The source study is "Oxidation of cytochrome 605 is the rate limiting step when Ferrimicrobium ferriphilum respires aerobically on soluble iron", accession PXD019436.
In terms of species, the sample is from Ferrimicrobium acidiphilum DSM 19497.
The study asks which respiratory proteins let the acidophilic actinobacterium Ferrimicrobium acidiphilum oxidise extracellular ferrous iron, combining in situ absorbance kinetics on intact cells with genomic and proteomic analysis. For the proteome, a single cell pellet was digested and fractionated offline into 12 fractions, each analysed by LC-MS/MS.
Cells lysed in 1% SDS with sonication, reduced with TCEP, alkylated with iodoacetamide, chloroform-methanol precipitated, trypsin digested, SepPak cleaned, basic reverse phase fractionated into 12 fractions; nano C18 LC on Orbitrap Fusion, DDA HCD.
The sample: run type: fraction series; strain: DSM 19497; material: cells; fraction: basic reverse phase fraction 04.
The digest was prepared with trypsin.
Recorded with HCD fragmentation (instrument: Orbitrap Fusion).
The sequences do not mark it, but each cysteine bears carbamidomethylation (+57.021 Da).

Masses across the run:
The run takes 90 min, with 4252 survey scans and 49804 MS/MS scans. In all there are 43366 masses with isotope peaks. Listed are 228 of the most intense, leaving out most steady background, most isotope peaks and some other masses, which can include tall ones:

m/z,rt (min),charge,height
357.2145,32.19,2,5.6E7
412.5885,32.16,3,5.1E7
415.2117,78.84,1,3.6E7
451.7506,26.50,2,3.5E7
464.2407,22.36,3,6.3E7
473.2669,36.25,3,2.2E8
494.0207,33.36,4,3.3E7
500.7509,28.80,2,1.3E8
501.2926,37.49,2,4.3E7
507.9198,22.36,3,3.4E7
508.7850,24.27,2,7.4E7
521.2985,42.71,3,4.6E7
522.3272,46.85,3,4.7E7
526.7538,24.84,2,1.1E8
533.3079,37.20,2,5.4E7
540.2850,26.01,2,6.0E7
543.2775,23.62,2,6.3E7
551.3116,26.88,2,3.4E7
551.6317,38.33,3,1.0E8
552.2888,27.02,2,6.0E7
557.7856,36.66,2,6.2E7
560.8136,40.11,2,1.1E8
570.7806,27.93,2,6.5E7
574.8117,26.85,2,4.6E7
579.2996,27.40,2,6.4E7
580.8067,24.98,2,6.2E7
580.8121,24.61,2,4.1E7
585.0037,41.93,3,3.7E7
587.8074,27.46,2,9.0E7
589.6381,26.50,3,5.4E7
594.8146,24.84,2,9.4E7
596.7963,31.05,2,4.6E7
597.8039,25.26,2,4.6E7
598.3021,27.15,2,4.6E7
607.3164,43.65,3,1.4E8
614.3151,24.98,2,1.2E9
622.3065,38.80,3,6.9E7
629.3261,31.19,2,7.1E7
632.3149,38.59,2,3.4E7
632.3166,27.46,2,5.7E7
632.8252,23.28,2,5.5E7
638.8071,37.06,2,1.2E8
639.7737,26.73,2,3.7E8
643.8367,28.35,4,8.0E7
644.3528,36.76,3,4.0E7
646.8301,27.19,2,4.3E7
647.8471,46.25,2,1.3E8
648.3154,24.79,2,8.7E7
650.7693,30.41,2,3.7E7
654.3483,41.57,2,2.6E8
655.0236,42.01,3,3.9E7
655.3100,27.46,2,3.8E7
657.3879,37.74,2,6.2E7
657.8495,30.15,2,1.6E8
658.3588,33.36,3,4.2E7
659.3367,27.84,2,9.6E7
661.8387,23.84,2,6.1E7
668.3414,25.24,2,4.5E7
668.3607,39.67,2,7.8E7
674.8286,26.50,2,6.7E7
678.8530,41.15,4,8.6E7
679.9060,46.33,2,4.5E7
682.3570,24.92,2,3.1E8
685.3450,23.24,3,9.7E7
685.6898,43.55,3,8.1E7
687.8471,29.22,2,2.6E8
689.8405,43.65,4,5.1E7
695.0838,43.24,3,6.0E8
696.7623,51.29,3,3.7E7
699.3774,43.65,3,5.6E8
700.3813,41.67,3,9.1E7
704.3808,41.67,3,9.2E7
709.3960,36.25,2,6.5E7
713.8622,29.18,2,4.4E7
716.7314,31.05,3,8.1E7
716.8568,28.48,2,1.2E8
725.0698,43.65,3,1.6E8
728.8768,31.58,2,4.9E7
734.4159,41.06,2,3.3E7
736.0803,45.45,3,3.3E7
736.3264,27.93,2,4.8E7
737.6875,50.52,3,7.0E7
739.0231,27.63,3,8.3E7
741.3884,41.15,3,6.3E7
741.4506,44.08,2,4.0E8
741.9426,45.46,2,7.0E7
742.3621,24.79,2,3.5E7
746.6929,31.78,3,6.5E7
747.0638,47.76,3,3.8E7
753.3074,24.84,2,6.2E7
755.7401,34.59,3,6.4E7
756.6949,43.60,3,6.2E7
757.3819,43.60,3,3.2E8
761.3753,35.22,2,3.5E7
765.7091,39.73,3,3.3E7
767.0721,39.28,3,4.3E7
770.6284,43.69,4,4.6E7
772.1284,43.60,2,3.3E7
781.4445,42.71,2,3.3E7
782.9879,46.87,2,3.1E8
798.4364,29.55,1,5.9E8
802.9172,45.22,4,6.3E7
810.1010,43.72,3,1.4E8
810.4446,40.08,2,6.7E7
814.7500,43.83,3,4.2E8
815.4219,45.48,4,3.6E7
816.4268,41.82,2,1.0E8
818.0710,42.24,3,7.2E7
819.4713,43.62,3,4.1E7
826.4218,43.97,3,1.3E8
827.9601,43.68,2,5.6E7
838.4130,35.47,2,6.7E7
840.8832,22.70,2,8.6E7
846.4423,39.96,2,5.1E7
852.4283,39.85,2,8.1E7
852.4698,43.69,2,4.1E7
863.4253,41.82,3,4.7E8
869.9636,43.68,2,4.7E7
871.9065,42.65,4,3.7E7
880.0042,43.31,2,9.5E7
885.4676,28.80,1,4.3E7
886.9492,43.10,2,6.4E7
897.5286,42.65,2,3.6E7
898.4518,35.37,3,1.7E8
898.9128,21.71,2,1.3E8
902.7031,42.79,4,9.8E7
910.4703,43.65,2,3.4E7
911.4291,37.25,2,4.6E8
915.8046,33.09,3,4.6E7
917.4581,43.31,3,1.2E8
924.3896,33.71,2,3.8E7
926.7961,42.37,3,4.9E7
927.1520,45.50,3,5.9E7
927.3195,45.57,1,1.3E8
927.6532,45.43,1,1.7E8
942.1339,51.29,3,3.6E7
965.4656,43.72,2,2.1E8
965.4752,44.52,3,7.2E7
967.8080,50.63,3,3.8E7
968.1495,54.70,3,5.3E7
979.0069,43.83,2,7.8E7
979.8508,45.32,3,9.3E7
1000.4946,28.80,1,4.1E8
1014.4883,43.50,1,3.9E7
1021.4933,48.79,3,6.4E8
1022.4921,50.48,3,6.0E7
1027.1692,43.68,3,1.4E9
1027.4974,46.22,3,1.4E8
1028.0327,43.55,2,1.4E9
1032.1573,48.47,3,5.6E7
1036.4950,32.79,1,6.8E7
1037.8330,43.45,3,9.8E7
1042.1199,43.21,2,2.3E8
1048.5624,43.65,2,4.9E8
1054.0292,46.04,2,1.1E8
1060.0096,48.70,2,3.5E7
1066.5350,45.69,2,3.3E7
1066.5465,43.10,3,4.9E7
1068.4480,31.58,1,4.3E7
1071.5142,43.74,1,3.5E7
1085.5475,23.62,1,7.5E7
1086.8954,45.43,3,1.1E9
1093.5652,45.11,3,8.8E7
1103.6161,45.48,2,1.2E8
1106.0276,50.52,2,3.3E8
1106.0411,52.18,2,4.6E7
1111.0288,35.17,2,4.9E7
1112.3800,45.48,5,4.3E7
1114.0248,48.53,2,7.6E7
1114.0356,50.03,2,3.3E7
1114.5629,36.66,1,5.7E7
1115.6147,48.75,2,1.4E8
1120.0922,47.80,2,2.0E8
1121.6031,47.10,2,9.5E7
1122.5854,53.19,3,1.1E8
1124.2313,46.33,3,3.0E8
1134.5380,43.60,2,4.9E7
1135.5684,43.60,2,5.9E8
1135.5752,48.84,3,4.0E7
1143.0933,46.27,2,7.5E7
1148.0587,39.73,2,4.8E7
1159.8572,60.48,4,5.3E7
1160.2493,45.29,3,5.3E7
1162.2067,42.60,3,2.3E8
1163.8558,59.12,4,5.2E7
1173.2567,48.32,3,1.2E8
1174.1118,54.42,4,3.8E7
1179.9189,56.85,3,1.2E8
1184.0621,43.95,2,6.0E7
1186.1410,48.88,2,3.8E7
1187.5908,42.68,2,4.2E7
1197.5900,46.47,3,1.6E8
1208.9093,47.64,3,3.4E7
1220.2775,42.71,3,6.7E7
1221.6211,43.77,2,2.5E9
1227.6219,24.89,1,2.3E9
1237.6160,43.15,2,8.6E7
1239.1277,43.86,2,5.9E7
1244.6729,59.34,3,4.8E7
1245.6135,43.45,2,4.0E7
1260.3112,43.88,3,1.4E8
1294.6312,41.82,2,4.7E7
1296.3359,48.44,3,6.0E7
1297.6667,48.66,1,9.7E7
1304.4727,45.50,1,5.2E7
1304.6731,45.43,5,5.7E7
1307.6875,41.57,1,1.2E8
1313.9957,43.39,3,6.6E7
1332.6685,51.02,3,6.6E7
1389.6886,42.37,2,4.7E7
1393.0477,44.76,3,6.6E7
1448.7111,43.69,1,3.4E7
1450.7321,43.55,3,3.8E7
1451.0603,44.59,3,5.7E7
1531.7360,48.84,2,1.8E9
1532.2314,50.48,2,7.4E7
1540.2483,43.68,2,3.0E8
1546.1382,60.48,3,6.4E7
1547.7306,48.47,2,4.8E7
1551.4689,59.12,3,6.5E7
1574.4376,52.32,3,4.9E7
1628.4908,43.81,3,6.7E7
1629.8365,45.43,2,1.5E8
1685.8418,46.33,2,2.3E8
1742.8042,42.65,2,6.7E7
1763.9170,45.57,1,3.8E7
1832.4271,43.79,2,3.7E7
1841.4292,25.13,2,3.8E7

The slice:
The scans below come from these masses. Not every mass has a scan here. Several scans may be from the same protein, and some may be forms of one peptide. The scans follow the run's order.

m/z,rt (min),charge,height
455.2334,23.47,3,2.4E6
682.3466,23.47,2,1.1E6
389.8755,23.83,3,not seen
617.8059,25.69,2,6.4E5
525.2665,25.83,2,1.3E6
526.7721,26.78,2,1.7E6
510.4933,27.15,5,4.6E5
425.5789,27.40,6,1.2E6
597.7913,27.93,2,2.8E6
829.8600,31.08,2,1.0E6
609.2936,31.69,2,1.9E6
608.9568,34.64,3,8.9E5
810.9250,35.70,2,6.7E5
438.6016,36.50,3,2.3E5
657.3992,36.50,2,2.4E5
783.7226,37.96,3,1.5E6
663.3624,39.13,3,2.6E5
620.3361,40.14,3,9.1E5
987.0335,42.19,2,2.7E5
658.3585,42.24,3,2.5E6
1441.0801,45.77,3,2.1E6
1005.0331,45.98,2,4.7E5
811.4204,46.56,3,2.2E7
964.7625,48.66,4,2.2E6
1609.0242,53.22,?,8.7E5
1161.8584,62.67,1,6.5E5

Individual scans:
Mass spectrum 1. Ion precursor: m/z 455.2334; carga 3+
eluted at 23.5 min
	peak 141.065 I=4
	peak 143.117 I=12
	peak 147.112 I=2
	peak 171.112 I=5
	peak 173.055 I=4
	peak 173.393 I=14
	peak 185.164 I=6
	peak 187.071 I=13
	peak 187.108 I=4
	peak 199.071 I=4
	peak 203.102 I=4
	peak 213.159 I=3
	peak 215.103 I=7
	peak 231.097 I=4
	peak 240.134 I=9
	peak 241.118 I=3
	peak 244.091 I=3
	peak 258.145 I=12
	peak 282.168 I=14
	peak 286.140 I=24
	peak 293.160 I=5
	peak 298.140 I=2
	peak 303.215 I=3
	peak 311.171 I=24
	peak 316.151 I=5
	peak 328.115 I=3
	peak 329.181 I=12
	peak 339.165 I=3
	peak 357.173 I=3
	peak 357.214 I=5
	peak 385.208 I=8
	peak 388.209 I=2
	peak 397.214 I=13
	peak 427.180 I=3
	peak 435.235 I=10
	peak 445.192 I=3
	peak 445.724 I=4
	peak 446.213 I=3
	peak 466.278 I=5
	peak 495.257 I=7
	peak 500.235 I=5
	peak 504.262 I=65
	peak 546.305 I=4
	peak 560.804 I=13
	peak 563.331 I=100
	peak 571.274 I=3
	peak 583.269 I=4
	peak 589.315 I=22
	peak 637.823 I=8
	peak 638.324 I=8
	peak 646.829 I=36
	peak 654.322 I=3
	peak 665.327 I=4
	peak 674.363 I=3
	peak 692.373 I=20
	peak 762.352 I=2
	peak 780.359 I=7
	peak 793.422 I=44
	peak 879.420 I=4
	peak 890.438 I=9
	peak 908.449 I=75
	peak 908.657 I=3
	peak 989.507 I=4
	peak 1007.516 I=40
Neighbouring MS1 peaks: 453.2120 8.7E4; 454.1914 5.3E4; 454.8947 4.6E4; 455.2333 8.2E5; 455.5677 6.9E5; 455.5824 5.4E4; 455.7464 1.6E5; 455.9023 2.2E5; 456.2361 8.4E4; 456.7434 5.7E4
Peptide candidates:
1) AN(deam)GIVDTEPYRK (99%)
Protein: Phosphoserine aminotransferase (serC, A0A0D8FYL1)
Interpreted peaks:
- 143.12: GI-28 internal
- 147.11: y1
- 171.11: GI internal
- 173.06: N(deam)G internal
- 185.16: IV-28 internal
- 187.07: b2
- 187.11: VD-28 internal
- 203.10: TE-28 internal
- 213.16: IV internal
- 215.10: VD internal
- 231.10: TE internal
- 244.09: b3
- 282.17: y4^2
- 286.14: N(deam)GI internal
- 298.14: VDT-18 internal
- 303.22: y2
- 316.15: VDT internal
- 329.18: a4
- 339.17: b4-18
- 357.17: b4
- 385.21: N(deam)GIV internal
- 388.21: y6-18^2
- 397.21: y6^2
- 445.19: VDTE internal
- 445.72: y7-18^2
- 446.21: y7-17^2
- 466.28: y3
- 495.26: y8-18^2
- 504.26: y8^2
- 546.31: y4-17
- 560.80: y9^2
- 563.33: y4
- 571.27: b6
- 589.32: y10^2
- 637.82: y11-18^2
- 638.32: y11-18^2 M+1
- 646.83: y11^2
- 674.36: y5-18
- 692.37: y5
- 793.42: y6
- 890.44: y7-18
- 908.45: y7
- 989.51: y8-18
- 1007.52: y8

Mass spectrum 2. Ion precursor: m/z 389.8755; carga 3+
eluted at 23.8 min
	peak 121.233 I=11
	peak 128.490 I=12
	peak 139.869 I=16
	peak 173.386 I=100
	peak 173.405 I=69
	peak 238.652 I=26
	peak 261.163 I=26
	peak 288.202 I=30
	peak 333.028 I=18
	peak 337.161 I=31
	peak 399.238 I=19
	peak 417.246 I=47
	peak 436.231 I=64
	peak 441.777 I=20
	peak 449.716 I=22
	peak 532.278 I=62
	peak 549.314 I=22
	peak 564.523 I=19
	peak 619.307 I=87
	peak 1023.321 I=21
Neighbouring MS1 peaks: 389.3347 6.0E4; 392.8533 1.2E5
Peptide candidates:
1) AAHGVLSDQ(deam)IR (99%)
Protein: Acyl-CoA dehydrogenase (mmgC2, A0A0D8FX33)
Interpreted peaks:
- 288.20: y2
- 337.16: b4
- 399.24: y3-18
- 417.25: y3
- 436.23: b5
- 532.28: y4
- 549.31: b6
- 619.31: y5

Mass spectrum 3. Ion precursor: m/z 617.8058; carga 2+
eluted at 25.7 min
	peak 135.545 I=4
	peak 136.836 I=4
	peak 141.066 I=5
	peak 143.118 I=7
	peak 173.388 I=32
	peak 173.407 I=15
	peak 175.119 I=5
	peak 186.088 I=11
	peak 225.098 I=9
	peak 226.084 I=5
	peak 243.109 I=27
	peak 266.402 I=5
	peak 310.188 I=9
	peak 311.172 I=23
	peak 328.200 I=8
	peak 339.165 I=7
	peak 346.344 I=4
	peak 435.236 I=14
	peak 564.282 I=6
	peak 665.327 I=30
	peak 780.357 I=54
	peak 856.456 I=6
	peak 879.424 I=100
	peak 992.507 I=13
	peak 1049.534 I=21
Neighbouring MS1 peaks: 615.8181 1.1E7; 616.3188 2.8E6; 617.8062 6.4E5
Peptide candidates:
1) ANGIVDTEPYR (99%)
Protein: Phosphoserine aminotransferase (serC, A0A0D8FYL1)
Interpreted peaks:
- 175.12: y1
- 186.09: b2
- 225.10: b3-18
- 226.08: b3-17
- 243.11: b3
- 339.17: b4-17
- 435.24: y3
- 564.28: y4
- 665.33: y5
- 780.36: y6
- 879.42: y7
- 992.51: y8
- 1049.53: y9

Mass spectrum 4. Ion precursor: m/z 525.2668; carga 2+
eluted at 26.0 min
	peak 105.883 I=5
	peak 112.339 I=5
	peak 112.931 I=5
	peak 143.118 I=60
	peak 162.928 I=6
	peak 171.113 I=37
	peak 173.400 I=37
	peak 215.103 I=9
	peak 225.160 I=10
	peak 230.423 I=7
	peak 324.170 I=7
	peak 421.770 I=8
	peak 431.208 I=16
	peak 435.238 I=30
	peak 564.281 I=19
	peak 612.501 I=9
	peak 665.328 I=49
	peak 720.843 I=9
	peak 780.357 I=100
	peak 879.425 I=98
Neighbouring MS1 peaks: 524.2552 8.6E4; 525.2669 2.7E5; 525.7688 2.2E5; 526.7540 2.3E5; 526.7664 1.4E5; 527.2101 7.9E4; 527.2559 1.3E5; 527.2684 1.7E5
Against scan 3, this peptide measures about 185.08 Da lighter. The peaks in common include scan 3's y3, y4, y5, y6 and y7.
Peptide candidates:
1) GIVDTEPYR (99%)
Protein: Phosphoserine aminotransferase (serC, A0A0D8FYL1)
Interpreted peaks:
- 143.12: a2
- 171.11: b2
- 215.10: VD internal
- 431.21: y7-18^2
- 435.24: y3
- 564.28: y4
- 665.33: y5
- 780.36: y6
- 879.43: y7

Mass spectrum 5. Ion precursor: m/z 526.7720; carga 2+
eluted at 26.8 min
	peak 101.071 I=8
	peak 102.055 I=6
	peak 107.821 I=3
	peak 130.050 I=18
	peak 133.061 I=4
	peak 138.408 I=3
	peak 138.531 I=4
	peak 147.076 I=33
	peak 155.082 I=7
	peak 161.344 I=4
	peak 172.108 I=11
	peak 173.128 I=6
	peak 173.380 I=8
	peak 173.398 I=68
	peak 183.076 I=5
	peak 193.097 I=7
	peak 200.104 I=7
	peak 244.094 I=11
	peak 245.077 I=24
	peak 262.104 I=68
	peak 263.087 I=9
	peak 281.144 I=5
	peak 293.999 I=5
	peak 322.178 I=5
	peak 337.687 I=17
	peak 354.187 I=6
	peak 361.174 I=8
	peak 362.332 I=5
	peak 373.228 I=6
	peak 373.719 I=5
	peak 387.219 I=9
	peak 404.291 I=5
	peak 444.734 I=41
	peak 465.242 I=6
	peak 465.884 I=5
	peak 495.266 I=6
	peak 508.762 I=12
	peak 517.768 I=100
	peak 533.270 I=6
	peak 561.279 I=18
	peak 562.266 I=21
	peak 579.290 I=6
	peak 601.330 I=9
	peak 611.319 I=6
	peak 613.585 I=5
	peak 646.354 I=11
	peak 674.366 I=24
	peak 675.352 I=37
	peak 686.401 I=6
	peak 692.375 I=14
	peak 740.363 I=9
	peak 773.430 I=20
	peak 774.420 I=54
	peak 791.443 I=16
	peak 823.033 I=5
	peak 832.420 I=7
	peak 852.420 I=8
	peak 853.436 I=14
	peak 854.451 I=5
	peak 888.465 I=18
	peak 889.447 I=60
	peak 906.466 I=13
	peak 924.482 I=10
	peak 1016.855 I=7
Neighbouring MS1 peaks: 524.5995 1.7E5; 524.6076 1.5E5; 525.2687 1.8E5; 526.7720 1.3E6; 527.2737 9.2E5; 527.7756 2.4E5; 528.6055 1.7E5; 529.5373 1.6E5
Peptide candidates: unknown

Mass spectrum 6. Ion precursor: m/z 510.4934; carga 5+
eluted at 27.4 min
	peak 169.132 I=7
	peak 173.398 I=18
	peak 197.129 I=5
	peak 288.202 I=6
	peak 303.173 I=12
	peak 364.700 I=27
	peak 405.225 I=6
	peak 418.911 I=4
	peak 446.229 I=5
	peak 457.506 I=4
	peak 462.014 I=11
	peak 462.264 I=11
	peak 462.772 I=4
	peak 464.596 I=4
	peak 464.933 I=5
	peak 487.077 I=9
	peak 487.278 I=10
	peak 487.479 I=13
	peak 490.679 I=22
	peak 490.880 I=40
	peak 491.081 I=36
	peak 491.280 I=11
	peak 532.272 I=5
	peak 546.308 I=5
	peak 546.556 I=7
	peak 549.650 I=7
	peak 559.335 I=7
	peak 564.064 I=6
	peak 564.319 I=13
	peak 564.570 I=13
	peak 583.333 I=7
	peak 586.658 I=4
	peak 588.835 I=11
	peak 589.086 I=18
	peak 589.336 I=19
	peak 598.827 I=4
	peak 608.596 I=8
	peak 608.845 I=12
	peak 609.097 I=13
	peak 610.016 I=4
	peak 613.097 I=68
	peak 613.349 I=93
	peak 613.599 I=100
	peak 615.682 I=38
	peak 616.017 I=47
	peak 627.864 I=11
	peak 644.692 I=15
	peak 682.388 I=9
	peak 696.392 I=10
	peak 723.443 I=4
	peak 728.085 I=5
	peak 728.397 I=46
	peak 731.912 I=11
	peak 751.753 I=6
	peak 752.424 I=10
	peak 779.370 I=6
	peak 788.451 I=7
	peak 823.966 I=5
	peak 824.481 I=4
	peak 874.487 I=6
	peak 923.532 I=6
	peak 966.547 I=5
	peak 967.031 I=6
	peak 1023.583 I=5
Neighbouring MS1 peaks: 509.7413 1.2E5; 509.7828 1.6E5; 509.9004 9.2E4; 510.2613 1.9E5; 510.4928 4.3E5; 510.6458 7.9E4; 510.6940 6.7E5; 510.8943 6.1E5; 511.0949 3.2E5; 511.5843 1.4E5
Peptide candidates:
1) VPVAHLSPTALAHHTHRPILQPR (99%)
Protein: Bacterial membrane protein YfhO (FEAC_03120, A0A0D8FXK0)
Interpreted peaks:
- 169.13: a2
- 197.13: b2
- 418.91: y10^3
- 464.60: y11^3
- 464.93: y11^3 M+1
- 487.28: b10^2
- 490.68: y22^5
- 490.88: y22^5 M+1
- 491.08: y22^5 M+2
- 491.28: y22^5 M+3
- 549.65: y14^3
- 559.34: y9^2
- 583.33: y15^3
- 615.68: y16^3
- 616.02: y16^3 M+1
- 627.86: y10^2
- 644.69: y17^3
- 682.39: y18^3
- 696.39: y11^2
- 723.44: y6
- 728.09: y19^3
- 731.91: y12^2
- 751.75: y20^3
- 788.45: y13^2
- 823.97: y14^2
- 874.49: y15^2
- 966.55: y17^2

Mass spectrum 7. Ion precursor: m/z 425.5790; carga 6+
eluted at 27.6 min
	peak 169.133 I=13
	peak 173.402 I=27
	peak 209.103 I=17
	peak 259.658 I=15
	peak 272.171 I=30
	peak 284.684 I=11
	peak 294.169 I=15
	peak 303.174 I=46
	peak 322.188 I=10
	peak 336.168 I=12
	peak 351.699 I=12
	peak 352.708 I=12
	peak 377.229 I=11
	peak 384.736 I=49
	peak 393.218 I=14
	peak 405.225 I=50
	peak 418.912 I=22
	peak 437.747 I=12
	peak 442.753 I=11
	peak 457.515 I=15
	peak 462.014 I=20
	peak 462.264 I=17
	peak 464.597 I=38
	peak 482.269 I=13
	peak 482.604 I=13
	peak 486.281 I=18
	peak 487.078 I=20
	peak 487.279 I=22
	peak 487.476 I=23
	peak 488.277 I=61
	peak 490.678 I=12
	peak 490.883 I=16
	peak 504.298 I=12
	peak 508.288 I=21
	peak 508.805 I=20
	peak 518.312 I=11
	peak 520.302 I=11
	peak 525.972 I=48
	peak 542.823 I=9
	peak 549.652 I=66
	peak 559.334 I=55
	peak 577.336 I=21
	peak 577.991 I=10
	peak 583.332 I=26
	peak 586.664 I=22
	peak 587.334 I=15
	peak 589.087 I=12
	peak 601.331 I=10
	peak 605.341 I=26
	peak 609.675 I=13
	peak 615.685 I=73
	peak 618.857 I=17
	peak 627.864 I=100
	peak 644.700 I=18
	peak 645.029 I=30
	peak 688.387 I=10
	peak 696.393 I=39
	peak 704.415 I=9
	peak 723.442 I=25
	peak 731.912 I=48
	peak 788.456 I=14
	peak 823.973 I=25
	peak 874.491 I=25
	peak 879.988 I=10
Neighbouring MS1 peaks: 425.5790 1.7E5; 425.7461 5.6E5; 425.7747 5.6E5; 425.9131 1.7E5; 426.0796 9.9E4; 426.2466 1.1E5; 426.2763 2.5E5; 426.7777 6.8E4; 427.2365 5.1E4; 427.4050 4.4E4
The same neutral mass as scan 6, at another charge and at about the same time. Shared peaks include scan 6's y12^2, y13^2, y14^2, y14^3, y15^2, y15^3, y16^3 and y17^3.
Peptide candidates:
1) VPVAHLSPTALAHHTHRPILQPR (99%)
Protein: Bacterial membrane protein YfhO (FEAC_03120, A0A0D8FXK0)
Interpreted peaks:
- 169.13: a2
- 209.10: AH internal
- 272.17: y2
- 294.17: HR internal
- 322.19: AHL internal
- 352.71: b7^2
- 405.23: PVAH internal
- 418.91: y10^3
- 442.75: b9-18^2
- 464.60: y11^3
- 486.28: b5-18
- 487.28: b10^2
- 488.28: y12^3
- 504.30: b5
- 508.81: y8^2
- 518.31: PVAHL internal
- 525.97: y13^3
- 549.65: y14^3
- 559.33: y9^2
- 583.33: y15^3
- 605.34: PVAHLS internal
- 615.69: y16^3
- 618.86: y10-18^2
- 627.86: y10^2
- 644.70: y17^3
- 645.03: y17^3 M+1
- 696.39: y11^2
- 704.42: b7
- 731.91: y12^2
- 788.46: y13^2
- 823.97: y14^2
- 874.49: y15^2

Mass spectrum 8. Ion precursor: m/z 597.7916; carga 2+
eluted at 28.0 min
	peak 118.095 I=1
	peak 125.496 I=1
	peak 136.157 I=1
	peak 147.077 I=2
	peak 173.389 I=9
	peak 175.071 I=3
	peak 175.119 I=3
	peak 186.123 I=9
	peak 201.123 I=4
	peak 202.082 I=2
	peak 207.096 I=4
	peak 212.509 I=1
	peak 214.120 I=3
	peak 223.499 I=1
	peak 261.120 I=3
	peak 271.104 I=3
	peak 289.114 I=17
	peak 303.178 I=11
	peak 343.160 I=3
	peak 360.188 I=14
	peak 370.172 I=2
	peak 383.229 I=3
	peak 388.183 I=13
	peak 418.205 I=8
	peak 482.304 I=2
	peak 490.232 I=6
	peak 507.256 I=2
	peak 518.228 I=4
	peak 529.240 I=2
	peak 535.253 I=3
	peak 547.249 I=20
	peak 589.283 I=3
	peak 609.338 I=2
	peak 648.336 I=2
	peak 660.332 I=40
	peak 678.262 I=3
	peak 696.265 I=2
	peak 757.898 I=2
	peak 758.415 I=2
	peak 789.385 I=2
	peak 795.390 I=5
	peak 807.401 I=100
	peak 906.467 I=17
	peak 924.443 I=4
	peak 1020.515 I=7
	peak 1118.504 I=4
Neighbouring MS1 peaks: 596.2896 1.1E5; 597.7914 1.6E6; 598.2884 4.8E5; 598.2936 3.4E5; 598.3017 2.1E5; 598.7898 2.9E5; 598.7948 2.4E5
Peptide candidates: unidentified

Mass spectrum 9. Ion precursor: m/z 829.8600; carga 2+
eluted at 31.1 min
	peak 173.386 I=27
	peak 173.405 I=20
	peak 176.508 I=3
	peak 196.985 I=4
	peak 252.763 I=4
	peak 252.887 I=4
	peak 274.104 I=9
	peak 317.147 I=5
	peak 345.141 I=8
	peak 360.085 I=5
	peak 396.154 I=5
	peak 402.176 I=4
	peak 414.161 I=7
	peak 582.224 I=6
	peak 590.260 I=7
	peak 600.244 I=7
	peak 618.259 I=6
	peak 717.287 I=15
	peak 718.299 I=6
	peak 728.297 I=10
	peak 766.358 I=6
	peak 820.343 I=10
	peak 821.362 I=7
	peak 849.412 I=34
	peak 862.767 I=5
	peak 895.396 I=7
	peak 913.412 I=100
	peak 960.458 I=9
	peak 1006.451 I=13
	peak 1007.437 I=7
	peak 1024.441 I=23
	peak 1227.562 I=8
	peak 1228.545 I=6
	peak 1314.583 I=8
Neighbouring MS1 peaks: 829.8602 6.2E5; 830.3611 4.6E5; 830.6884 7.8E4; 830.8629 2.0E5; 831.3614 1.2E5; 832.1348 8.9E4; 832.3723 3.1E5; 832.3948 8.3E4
Peptide candidates:
1) TDGASWQPVGDM(ox)LHE (85%)
Protein: DUF7507 domain-containing protein (FEAC_09300, A0A0D8FVB6)
Interpreted peaks:
- 274.10: b3
- 317.15: a4
- 345.14: b4
- 402.18: SWQ internal
- 414.16: b5-18
- 590.26: a6
- 600.24: b6-18
- 618.26: b6
- 717.29: y6
- 728.30: b7-18
- 849.41: y8-64
- 895.40: y8-18
- 913.41: y8
- 1024.44: y9-17
- 1227.56: y10
- 1314.58: y11

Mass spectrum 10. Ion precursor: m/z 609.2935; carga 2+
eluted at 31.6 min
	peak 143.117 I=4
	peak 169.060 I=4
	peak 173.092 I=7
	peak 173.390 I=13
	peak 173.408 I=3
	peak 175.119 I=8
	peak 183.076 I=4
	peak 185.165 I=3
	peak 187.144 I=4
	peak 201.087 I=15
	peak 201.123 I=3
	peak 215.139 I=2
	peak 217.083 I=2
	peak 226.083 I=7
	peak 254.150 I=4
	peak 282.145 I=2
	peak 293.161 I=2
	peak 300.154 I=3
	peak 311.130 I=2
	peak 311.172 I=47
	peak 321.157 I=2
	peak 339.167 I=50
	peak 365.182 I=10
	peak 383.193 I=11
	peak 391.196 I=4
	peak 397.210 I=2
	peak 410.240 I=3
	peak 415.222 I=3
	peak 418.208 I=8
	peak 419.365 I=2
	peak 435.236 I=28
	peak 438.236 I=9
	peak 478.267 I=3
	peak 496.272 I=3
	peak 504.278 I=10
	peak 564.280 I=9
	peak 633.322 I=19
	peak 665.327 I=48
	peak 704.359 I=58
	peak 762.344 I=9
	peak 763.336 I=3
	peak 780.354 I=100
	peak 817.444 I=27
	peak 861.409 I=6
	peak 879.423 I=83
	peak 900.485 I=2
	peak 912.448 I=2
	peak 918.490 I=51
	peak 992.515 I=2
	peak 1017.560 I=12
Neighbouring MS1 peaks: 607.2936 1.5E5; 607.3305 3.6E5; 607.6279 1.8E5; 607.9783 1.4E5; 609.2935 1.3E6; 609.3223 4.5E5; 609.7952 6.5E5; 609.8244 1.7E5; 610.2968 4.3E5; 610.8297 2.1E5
Against scan 3, the neutral mass is about 17.02 Da lighter. Shared peaks include scan 3's y1, y3, y4, y5, y6, y7 and y8. Moved by the same mass: scan 3's b2 to 169.06, b3 to 226.08.
Peptide candidates:
1) AN(-nh3)GIVDTEPYR (70%)
Protein: Phosphoserine aminotransferase (serC, A0A0D8FYL1), if the peptide is right
Interpreted peaks:
- 169.06: b2
- 175.12: y1
- 217.08: DT internal
- 226.08: b3
- 311.17: a4
- 321.16: b4-18
- 339.17: b4
- 410.24: a5
- 418.21: y3-17
- 435.24: y3
- 438.24: b5
- 564.28: y4
- 665.33: y5
- 762.34: y6-18
- 780.35: y6
- 861.41: y7-18
- 879.42: y7
- 992.52: y8

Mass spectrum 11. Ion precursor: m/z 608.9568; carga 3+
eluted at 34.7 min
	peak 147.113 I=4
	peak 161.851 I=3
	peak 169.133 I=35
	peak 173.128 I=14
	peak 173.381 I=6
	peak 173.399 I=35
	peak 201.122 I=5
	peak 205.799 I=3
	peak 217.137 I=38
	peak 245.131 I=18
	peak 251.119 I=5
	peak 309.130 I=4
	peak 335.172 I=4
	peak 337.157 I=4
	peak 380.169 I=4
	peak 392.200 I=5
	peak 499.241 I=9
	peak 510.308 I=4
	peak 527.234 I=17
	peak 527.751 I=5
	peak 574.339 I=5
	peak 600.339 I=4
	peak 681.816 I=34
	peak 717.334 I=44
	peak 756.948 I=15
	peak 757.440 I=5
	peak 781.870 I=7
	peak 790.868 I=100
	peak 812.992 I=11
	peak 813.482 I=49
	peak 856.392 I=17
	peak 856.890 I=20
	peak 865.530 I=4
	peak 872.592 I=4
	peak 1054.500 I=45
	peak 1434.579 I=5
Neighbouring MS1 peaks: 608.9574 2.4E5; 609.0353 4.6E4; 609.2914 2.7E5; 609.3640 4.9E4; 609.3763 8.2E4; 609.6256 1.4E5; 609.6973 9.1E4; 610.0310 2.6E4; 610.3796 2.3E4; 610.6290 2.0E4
Peptide candidates:
1) LMFAGGGHPTTAWYGMK (90%)
Protein: Prolipoprotein diacylglyceryl transferase (lgt, A0A0D8FWM8)
Interpreted peaks:
- 147.11: y1
- 217.14: a2
- 245.13: b2
- 309.13: GGGH internal
- 335.17: y3
- 392.20: b3
- 527.75: y9^2
- 681.82: y13^2
- 717.33: y14^2
- 790.87: y15^2
- 856.39: y7
- 1054.50: y9

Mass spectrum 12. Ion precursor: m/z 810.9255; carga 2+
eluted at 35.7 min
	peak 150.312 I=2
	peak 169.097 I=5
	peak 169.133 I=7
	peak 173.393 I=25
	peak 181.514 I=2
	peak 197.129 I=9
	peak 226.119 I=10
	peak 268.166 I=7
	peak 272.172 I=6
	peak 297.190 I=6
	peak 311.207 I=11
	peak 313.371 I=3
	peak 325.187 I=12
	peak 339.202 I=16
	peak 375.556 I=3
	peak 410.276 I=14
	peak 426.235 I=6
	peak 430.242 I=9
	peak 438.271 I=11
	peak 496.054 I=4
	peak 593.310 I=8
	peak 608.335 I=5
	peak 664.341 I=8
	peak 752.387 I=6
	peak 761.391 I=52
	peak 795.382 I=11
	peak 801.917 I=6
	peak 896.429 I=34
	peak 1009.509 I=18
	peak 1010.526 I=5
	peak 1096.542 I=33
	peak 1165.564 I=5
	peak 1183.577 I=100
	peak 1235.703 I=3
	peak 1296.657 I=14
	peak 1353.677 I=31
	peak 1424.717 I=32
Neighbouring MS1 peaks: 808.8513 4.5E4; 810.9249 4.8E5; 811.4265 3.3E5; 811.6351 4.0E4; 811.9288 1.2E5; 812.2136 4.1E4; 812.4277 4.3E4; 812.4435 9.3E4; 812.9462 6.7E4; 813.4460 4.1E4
Peptide candidates:
1) VPAGISSLTMAYSAPR (99%)
Protein: Bacterial membrane protein YfhO (FEAC_03120, A0A0D8FXK0)
Interpreted peaks:
- 169.10: PA internal
- 169.13: a2
- 197.13: b2
- 226.12: PAG internal
- 268.17: b3
- 272.17: y2
- 297.19: a4
- 325.19: b4
- 339.20: PAGI internal
- 410.28: a5
- 426.24: PAGIS internal
- 430.24: y4
- 438.27: b5
- 593.31: y5
- 664.34: y6
- 752.39: y15-18^2
- 761.39: y15^2
- 795.38: y7
- 801.92: parent-18^2
- 896.43: y8
- 1009.51: y9
- 1010.53: b11-18
- 1096.54: y10
- 1165.56: y11-18
- 1183.58: y11
- 1296.66: y12
- 1353.68: y13
- 1424.72: y14

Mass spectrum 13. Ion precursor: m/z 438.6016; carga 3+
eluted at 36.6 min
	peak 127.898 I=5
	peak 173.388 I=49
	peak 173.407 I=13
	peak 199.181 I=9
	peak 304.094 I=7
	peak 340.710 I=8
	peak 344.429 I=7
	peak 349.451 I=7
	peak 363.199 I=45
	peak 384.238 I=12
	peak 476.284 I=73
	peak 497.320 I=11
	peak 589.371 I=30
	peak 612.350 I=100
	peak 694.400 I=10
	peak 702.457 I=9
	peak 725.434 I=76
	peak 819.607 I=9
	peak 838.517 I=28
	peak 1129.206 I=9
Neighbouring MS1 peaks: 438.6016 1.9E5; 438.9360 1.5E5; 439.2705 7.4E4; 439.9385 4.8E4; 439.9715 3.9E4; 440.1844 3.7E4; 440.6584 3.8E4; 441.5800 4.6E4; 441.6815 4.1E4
Peptide candidates:
1) RLNLDLLITSR (99%)
Protein: Bacterial membrane protein YfhO (FEAC_03120, A0A0D8FXK0)
Interpreted peaks:
- 363.20: y3
- 384.24: b3
- 476.28: y4
- 497.32: b4
- 589.37: y5
- 612.35: b5
- 702.46: y6
- 725.43: b6
- 838.52: b7

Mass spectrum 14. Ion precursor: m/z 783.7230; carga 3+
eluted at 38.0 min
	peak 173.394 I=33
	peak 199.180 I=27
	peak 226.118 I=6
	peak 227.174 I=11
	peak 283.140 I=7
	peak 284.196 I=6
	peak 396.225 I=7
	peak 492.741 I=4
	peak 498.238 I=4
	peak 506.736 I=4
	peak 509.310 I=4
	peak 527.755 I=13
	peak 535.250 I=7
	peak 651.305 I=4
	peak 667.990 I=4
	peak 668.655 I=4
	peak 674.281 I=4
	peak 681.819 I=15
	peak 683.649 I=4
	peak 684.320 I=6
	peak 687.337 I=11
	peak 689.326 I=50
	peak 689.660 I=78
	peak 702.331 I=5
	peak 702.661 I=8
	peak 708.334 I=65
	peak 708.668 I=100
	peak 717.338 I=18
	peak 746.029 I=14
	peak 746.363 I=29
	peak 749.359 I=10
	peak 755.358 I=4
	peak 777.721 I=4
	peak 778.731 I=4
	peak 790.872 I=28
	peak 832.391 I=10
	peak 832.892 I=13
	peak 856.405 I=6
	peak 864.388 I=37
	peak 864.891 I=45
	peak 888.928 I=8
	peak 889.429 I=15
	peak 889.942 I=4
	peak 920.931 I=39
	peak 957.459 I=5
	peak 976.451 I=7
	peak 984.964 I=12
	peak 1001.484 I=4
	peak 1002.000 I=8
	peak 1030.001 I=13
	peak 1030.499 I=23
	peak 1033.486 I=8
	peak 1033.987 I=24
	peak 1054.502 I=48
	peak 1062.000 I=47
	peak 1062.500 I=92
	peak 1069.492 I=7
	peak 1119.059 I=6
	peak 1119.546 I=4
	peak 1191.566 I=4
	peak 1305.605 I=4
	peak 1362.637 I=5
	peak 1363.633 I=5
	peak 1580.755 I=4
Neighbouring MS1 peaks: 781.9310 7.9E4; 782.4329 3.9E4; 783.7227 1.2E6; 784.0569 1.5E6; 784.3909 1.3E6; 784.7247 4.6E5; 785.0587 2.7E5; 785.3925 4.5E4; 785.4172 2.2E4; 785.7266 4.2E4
Relative to scan 11, the neutral mass is about 524.30 Da heavier. The peaks in common include scan 11's y7, y9, y9^2, y13^2, y14^2 and y15^2.
Peptide candidates:
1) LLGPQLM(ox)FAGGGHPTTAWYGMK (99%)
Protein: Prolipoprotein diacylglyceryl transferase (lgt, A0A0D8FWM8)
Interpreted peaks:
- 199.18: a2
- 227.17: b2
- 283.14: GPQ internal
- 284.20: b3
- 396.23: LGPQ internal
- 498.24: y4
- 509.31: b5
- 527.76: y9^2
- 681.82: y13^2
- 684.32: y5
- 689.33: y19^3
- 689.66: y19^3 M+1
- 708.33: y14-18^2
- 717.34: y14^2
- 746.03: y21^3
- 746.36: y21^3 M+1
- 755.36: y6
- 777.72: parent-18^3
- 790.87: y15^2
- 832.39: y16-64^2
- 832.89: y16-64^2 M+1
- 856.41: y7
- 864.39: y16^2
- 864.89: y16^2 M+1
- 888.93: y17-64^2
- 889.43: y17-64^2 M+1
- 920.93: y17^2
- 957.46: y8
- 976.45: y18-17^2
- 984.96: y18^2
- 1001.48: y19-64^2
- 1030.00: y20-64^2
- 1030.50: y20-64^2 M+1
- 1033.49: y19^2
- 1054.50: y9
- 1062.00: y20^2
- 1062.50: y20^2 M+1
- 1191.57: y10
- 1305.61: y12
- 1362.64: y13
- 1363.63: y13 M+1
- 1580.76: y15

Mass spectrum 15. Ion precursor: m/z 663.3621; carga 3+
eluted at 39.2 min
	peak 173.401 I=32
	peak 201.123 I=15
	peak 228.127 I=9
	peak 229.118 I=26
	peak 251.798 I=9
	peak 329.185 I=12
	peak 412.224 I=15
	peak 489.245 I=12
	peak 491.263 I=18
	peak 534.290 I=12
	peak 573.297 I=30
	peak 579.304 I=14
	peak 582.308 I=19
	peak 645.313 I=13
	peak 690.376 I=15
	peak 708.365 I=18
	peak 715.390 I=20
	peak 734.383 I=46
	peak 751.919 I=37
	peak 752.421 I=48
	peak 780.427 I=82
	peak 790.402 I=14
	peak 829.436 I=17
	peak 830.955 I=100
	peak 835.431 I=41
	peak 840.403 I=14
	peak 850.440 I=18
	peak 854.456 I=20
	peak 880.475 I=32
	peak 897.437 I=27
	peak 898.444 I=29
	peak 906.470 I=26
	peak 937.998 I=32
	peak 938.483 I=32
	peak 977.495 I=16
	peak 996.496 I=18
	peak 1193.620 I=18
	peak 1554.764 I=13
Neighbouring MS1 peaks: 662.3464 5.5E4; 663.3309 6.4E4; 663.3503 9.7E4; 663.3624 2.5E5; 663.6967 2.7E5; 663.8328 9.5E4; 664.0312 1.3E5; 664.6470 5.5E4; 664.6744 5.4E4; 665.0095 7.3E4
Peptide candidates:
1) LDVTGPLVNHLNPLQW(ox)R (65%)
2) LDVTGPLVNHLNP(ox)LQWR (10%)
Protein: Bacterial membrane protein YfhO (FEAC_03120, A0A0D8FXK0), if the peptide is right
Interpreted peaks for the leading candidate:
- 201.12: a2
- 229.12: b2
- 715.39: y5
- 751.92: y12^2
- 752.42: y12^2 M+1
- 780.43: y13^2
- 829.44: y6
- 830.96: y14^2
- 880.48: y15^2
- 938.00: y16^2
- 1193.62: y9

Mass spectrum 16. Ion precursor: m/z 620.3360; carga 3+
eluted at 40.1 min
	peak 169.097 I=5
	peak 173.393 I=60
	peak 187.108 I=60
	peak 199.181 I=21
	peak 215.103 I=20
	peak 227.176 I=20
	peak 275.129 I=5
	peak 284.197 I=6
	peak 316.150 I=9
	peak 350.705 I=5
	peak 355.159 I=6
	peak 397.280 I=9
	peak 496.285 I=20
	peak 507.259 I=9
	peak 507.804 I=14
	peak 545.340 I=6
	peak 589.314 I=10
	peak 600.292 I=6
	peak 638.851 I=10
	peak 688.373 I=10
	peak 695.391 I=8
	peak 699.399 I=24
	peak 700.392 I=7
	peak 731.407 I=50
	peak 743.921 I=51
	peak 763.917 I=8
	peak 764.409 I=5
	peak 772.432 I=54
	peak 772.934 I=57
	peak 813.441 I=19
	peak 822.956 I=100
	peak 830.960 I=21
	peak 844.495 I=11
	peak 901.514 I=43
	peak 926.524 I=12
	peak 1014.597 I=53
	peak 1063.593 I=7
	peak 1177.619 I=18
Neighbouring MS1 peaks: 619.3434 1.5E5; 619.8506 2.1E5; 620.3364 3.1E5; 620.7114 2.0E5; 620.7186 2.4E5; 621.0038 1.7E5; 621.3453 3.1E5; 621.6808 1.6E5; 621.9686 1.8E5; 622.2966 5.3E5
Peptide candidates:
1) DVTGPLVNHLNPLQWR (99%)
Protein: Bacterial membrane protein YfhO (FEAC_03120, A0A0D8FXK0)
Interpreted peaks:
- 187.11: a2
- 215.10: b2
- 316.15: b3
- 355.16: b4-18
- 589.31: y9^2
- 638.85: y10^2
- 695.39: y11^2
- 699.40: y5
- 743.92: y12^2
- 763.92: y13-17^2
- 772.43: y13^2
- 772.93: y13^2 M+1
- 813.44: y6
- 822.96: y14^2
- 926.52: y7
- 1063.59: y8
- 1177.62: y9

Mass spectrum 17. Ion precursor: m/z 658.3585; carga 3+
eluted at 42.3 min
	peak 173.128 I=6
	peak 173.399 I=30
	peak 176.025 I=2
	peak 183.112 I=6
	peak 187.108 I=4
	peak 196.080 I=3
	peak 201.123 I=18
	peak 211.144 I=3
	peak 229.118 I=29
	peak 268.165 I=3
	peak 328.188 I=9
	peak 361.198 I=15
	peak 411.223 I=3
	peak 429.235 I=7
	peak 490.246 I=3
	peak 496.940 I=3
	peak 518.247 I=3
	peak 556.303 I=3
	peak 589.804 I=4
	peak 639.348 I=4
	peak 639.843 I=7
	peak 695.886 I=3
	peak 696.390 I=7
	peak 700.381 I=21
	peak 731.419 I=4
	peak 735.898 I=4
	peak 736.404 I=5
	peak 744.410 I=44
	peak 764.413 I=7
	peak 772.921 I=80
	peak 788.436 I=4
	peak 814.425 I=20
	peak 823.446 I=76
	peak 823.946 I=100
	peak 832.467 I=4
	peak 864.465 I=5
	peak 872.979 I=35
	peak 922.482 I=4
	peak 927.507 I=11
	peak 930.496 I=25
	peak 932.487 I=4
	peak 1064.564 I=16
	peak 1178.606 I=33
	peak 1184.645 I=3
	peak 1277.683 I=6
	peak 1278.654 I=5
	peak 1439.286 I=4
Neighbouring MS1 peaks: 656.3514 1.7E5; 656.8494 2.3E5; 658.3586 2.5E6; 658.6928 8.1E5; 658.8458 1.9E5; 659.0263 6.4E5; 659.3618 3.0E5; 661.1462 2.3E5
Peptide candidates:
1) LDVTGPLVNHLNPLQ(deam)WR (99%)
Protein: Bacterial membrane protein YfhO (FEAC_03120, A0A0D8FXK0)
Interpreted peaks:
- 201.12: a2
- 211.14: PL internal
- 229.12: b2
- 268.17: GPL internal
- 328.19: b3
- 361.20: y2
- 411.22: b4-18
- 429.24: b4
- 490.25: y3
- 589.80: y9^2
- 639.35: y10^2
- 695.89: y11^2
- 696.39: b7
- 700.38: y5
- 735.90: y12-17^2
- 736.40: y12-17^2 M+1
- 744.41: y12^2
- 764.41: y13-17^2
- 772.92: y13^2
- 814.43: y6
- 823.45: y14^2
- 823.95: y14^2 M+1
- 864.47: y15-17^2
- 872.98: y15^2
- 927.51: y7
- 930.50: y16^2
- 1064.56: y8
- 1178.61: y9
- 1277.68: y10

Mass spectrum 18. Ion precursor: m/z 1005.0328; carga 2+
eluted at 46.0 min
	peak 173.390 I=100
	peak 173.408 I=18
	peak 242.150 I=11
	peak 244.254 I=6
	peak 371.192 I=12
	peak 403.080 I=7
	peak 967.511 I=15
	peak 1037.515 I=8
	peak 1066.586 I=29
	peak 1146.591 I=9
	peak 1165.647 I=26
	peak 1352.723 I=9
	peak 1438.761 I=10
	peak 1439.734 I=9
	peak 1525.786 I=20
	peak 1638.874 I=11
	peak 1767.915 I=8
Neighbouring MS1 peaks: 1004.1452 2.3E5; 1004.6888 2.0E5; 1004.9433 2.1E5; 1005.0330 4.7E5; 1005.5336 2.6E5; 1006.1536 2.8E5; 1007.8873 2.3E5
Peptide candidates:
1) LQELSSWVVSDYLLASAK (90%)
Protein: GTPase Era (era, A0A0D8FRS9)
Interpreted peaks:
- 242.15: b2
- 371.19: b3
- 967.51: y9
- 1066.59: y10
- 1165.65: y11
- 1438.76: y13
- 1525.79: y14
- 1638.87: y15
- 1767.92: y16

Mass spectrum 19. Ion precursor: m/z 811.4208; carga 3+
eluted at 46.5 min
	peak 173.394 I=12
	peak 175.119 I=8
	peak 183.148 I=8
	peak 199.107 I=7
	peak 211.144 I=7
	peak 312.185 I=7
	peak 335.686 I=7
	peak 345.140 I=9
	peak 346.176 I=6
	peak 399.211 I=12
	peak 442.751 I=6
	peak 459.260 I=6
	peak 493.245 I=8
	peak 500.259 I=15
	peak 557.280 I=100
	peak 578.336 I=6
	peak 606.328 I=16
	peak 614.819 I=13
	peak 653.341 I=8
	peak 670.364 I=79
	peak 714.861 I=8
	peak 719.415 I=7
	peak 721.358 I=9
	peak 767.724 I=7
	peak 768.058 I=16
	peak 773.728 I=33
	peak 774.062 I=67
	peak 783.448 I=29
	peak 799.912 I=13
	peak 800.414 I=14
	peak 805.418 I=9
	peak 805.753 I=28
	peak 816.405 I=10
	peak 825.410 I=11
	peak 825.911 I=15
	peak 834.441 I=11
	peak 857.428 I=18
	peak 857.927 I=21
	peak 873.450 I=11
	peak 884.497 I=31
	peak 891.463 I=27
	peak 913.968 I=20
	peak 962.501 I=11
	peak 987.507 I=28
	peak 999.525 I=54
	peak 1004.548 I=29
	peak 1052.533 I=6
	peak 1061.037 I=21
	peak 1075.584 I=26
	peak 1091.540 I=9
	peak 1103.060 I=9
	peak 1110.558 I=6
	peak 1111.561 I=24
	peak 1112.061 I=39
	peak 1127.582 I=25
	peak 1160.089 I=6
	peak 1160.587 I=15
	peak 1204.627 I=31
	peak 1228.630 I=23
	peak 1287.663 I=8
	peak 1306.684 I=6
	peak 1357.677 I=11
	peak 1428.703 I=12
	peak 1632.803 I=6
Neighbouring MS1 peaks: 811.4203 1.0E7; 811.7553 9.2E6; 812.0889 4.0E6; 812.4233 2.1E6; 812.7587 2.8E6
Peptide candidates:
1) IPTFFLDGLAETQDTLLGTSHR (99%)
Protein: Phosphoserine aminotransferase (serC, A0A0D8FYL1)
Interpreted peaks:
- 175.12: y1
- 183.15: a2
- 199.11: PT internal
- 211.14: b2
- 335.69: y6^2
- 345.14: TQD internal
- 346.18: PTF internal
- 399.21: y3
- 442.75: y8^2
- 459.26: b4
- 493.25: PTFF internal
- 500.26: y4
- 557.28: y5
- 578.34: a5
- 606.33: b5
- 614.82: y11^2
- 653.34: y6-17
- 670.36: y6
- 714.86: y13^2
- 719.42: b6
- 721.36: PTFFLD internal
- 773.73: y21^3
- 774.06: y21^3 M+1
- 783.45: y7
- 799.91: y15^2
- 800.41: y15^2 M+1
- 805.42: parent-18^3
- 805.75: parent-17^3
- 834.44: b7
- 857.43: y16^2
- 857.93: y16^2 M+1
- 873.45: b8-18
- 884.50: y8
- 891.46: b8
- 913.97: y17^2
- 987.51: y18^2
- 999.53: y9
- 1004.55: b9
- 1052.53: y19-17^2
- 1061.04: y19^2
- 1075.58: b10
- 1110.56: y10-17
- 1111.56: y20^2
- 1112.06: y20^2 M+1
- 1127.58: y10
- 1160.09: y21^2
- 1160.59: y21^2 M+1
- 1204.63: b11
- 1228.63: y11
- 1287.66: b12-18
- 1357.68: y12
- 1428.70: y13

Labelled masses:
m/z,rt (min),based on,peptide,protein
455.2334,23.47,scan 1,AN(deam)GIVDTEPYRK,serC
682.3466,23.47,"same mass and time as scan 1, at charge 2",AN(deam)GIVDTEPYRK,serC
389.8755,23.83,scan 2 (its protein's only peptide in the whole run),AAHGVLSDQ(deam)IR,mmgC2 (rests on one peptide)
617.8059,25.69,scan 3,ANGIVDTEPYR,serC
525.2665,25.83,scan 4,GIVDTEPYR,serC
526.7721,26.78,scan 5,unknown,-
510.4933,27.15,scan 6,VPVAHLSPTALAHHTHRPILQPR,Bacterial membrane protein YfhO (A0A0D8FXK0)
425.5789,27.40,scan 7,VPVAHLSPTALAHHTHRPILQPR,Bacterial membrane protein YfhO (A0A0D8FXK0)
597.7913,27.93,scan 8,unknown,-
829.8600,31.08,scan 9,TDGASWQPVGDM(ox)LHE,DUF7507 domain-containing protein (A0A0D8FVB6)
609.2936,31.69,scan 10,AN(-nh3)GIVDTEPYR (uncertain),"serC, if the peptide is right"
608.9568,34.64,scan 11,LMFAGGGHPTTAWYGMK,lgt
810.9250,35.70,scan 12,VPAGISSLTMAYSAPR,Bacterial membrane protein YfhO (A0A0D8FXK0)
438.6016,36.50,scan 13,RLNLDLLITSR,Bacterial membrane protein YfhO (A0A0D8FXK0)
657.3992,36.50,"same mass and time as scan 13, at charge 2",RLNLDLLITSR,Bacterial membrane protein YfhO (A0A0D8FXK0)
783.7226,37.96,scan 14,LLGPQLM(ox)FAGGGHPTTAWYGMK,lgt
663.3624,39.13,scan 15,LDVTGPLVNHLNPLQW(ox)R (uncertain),"Bacterial membrane protein YfhO (A0A0D8FXK0), if the peptide is right"
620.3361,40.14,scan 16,DVTGPLVNHLNPLQWR,Bacterial membrane protein YfhO (A0A0D8FXK0)
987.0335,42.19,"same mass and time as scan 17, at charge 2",LDVTGPLVNHLNPLQ(deam)WR,Bacterial membrane protein YfhO (A0A0D8FXK0)
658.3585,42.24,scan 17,LDVTGPLVNHLNPLQ(deam)WR,Bacterial membrane protein YfhO (A0A0D8FXK0)
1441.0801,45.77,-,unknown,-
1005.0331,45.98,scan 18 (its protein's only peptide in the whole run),LQELSSWVVSDYLLASAK,era (rests on one peptide)
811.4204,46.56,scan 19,IPTFFLDGLAETQDTLLGTSHR,serC
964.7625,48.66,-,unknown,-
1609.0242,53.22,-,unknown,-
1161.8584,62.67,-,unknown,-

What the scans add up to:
- Scans 1, 3, 4 and 19: 4 peptides of Phosphoserine aminotransferase (serC, A0A0D8FYL1). These scans cover residues 27-48 and 329-340 of its 373 residues. Scan 10 may belong here too.
- Scans 6, 7, 12, 13, 16 and 17: 5 peptides of Bacterial membrane protein YfhO (FEAC_03120, A0A0D8FXK0). These scans cover residues 598-608, 613-635, 728-744 and 829-844 of its 874 residues. Scan 15 may belong here too.
- Scans 11 and 14: 2 peptides of Prolipoprotein diacylglyceryl transferase (lgt, A0A0D8FWM8). These scans cover residues 135-156 of its 270 residues.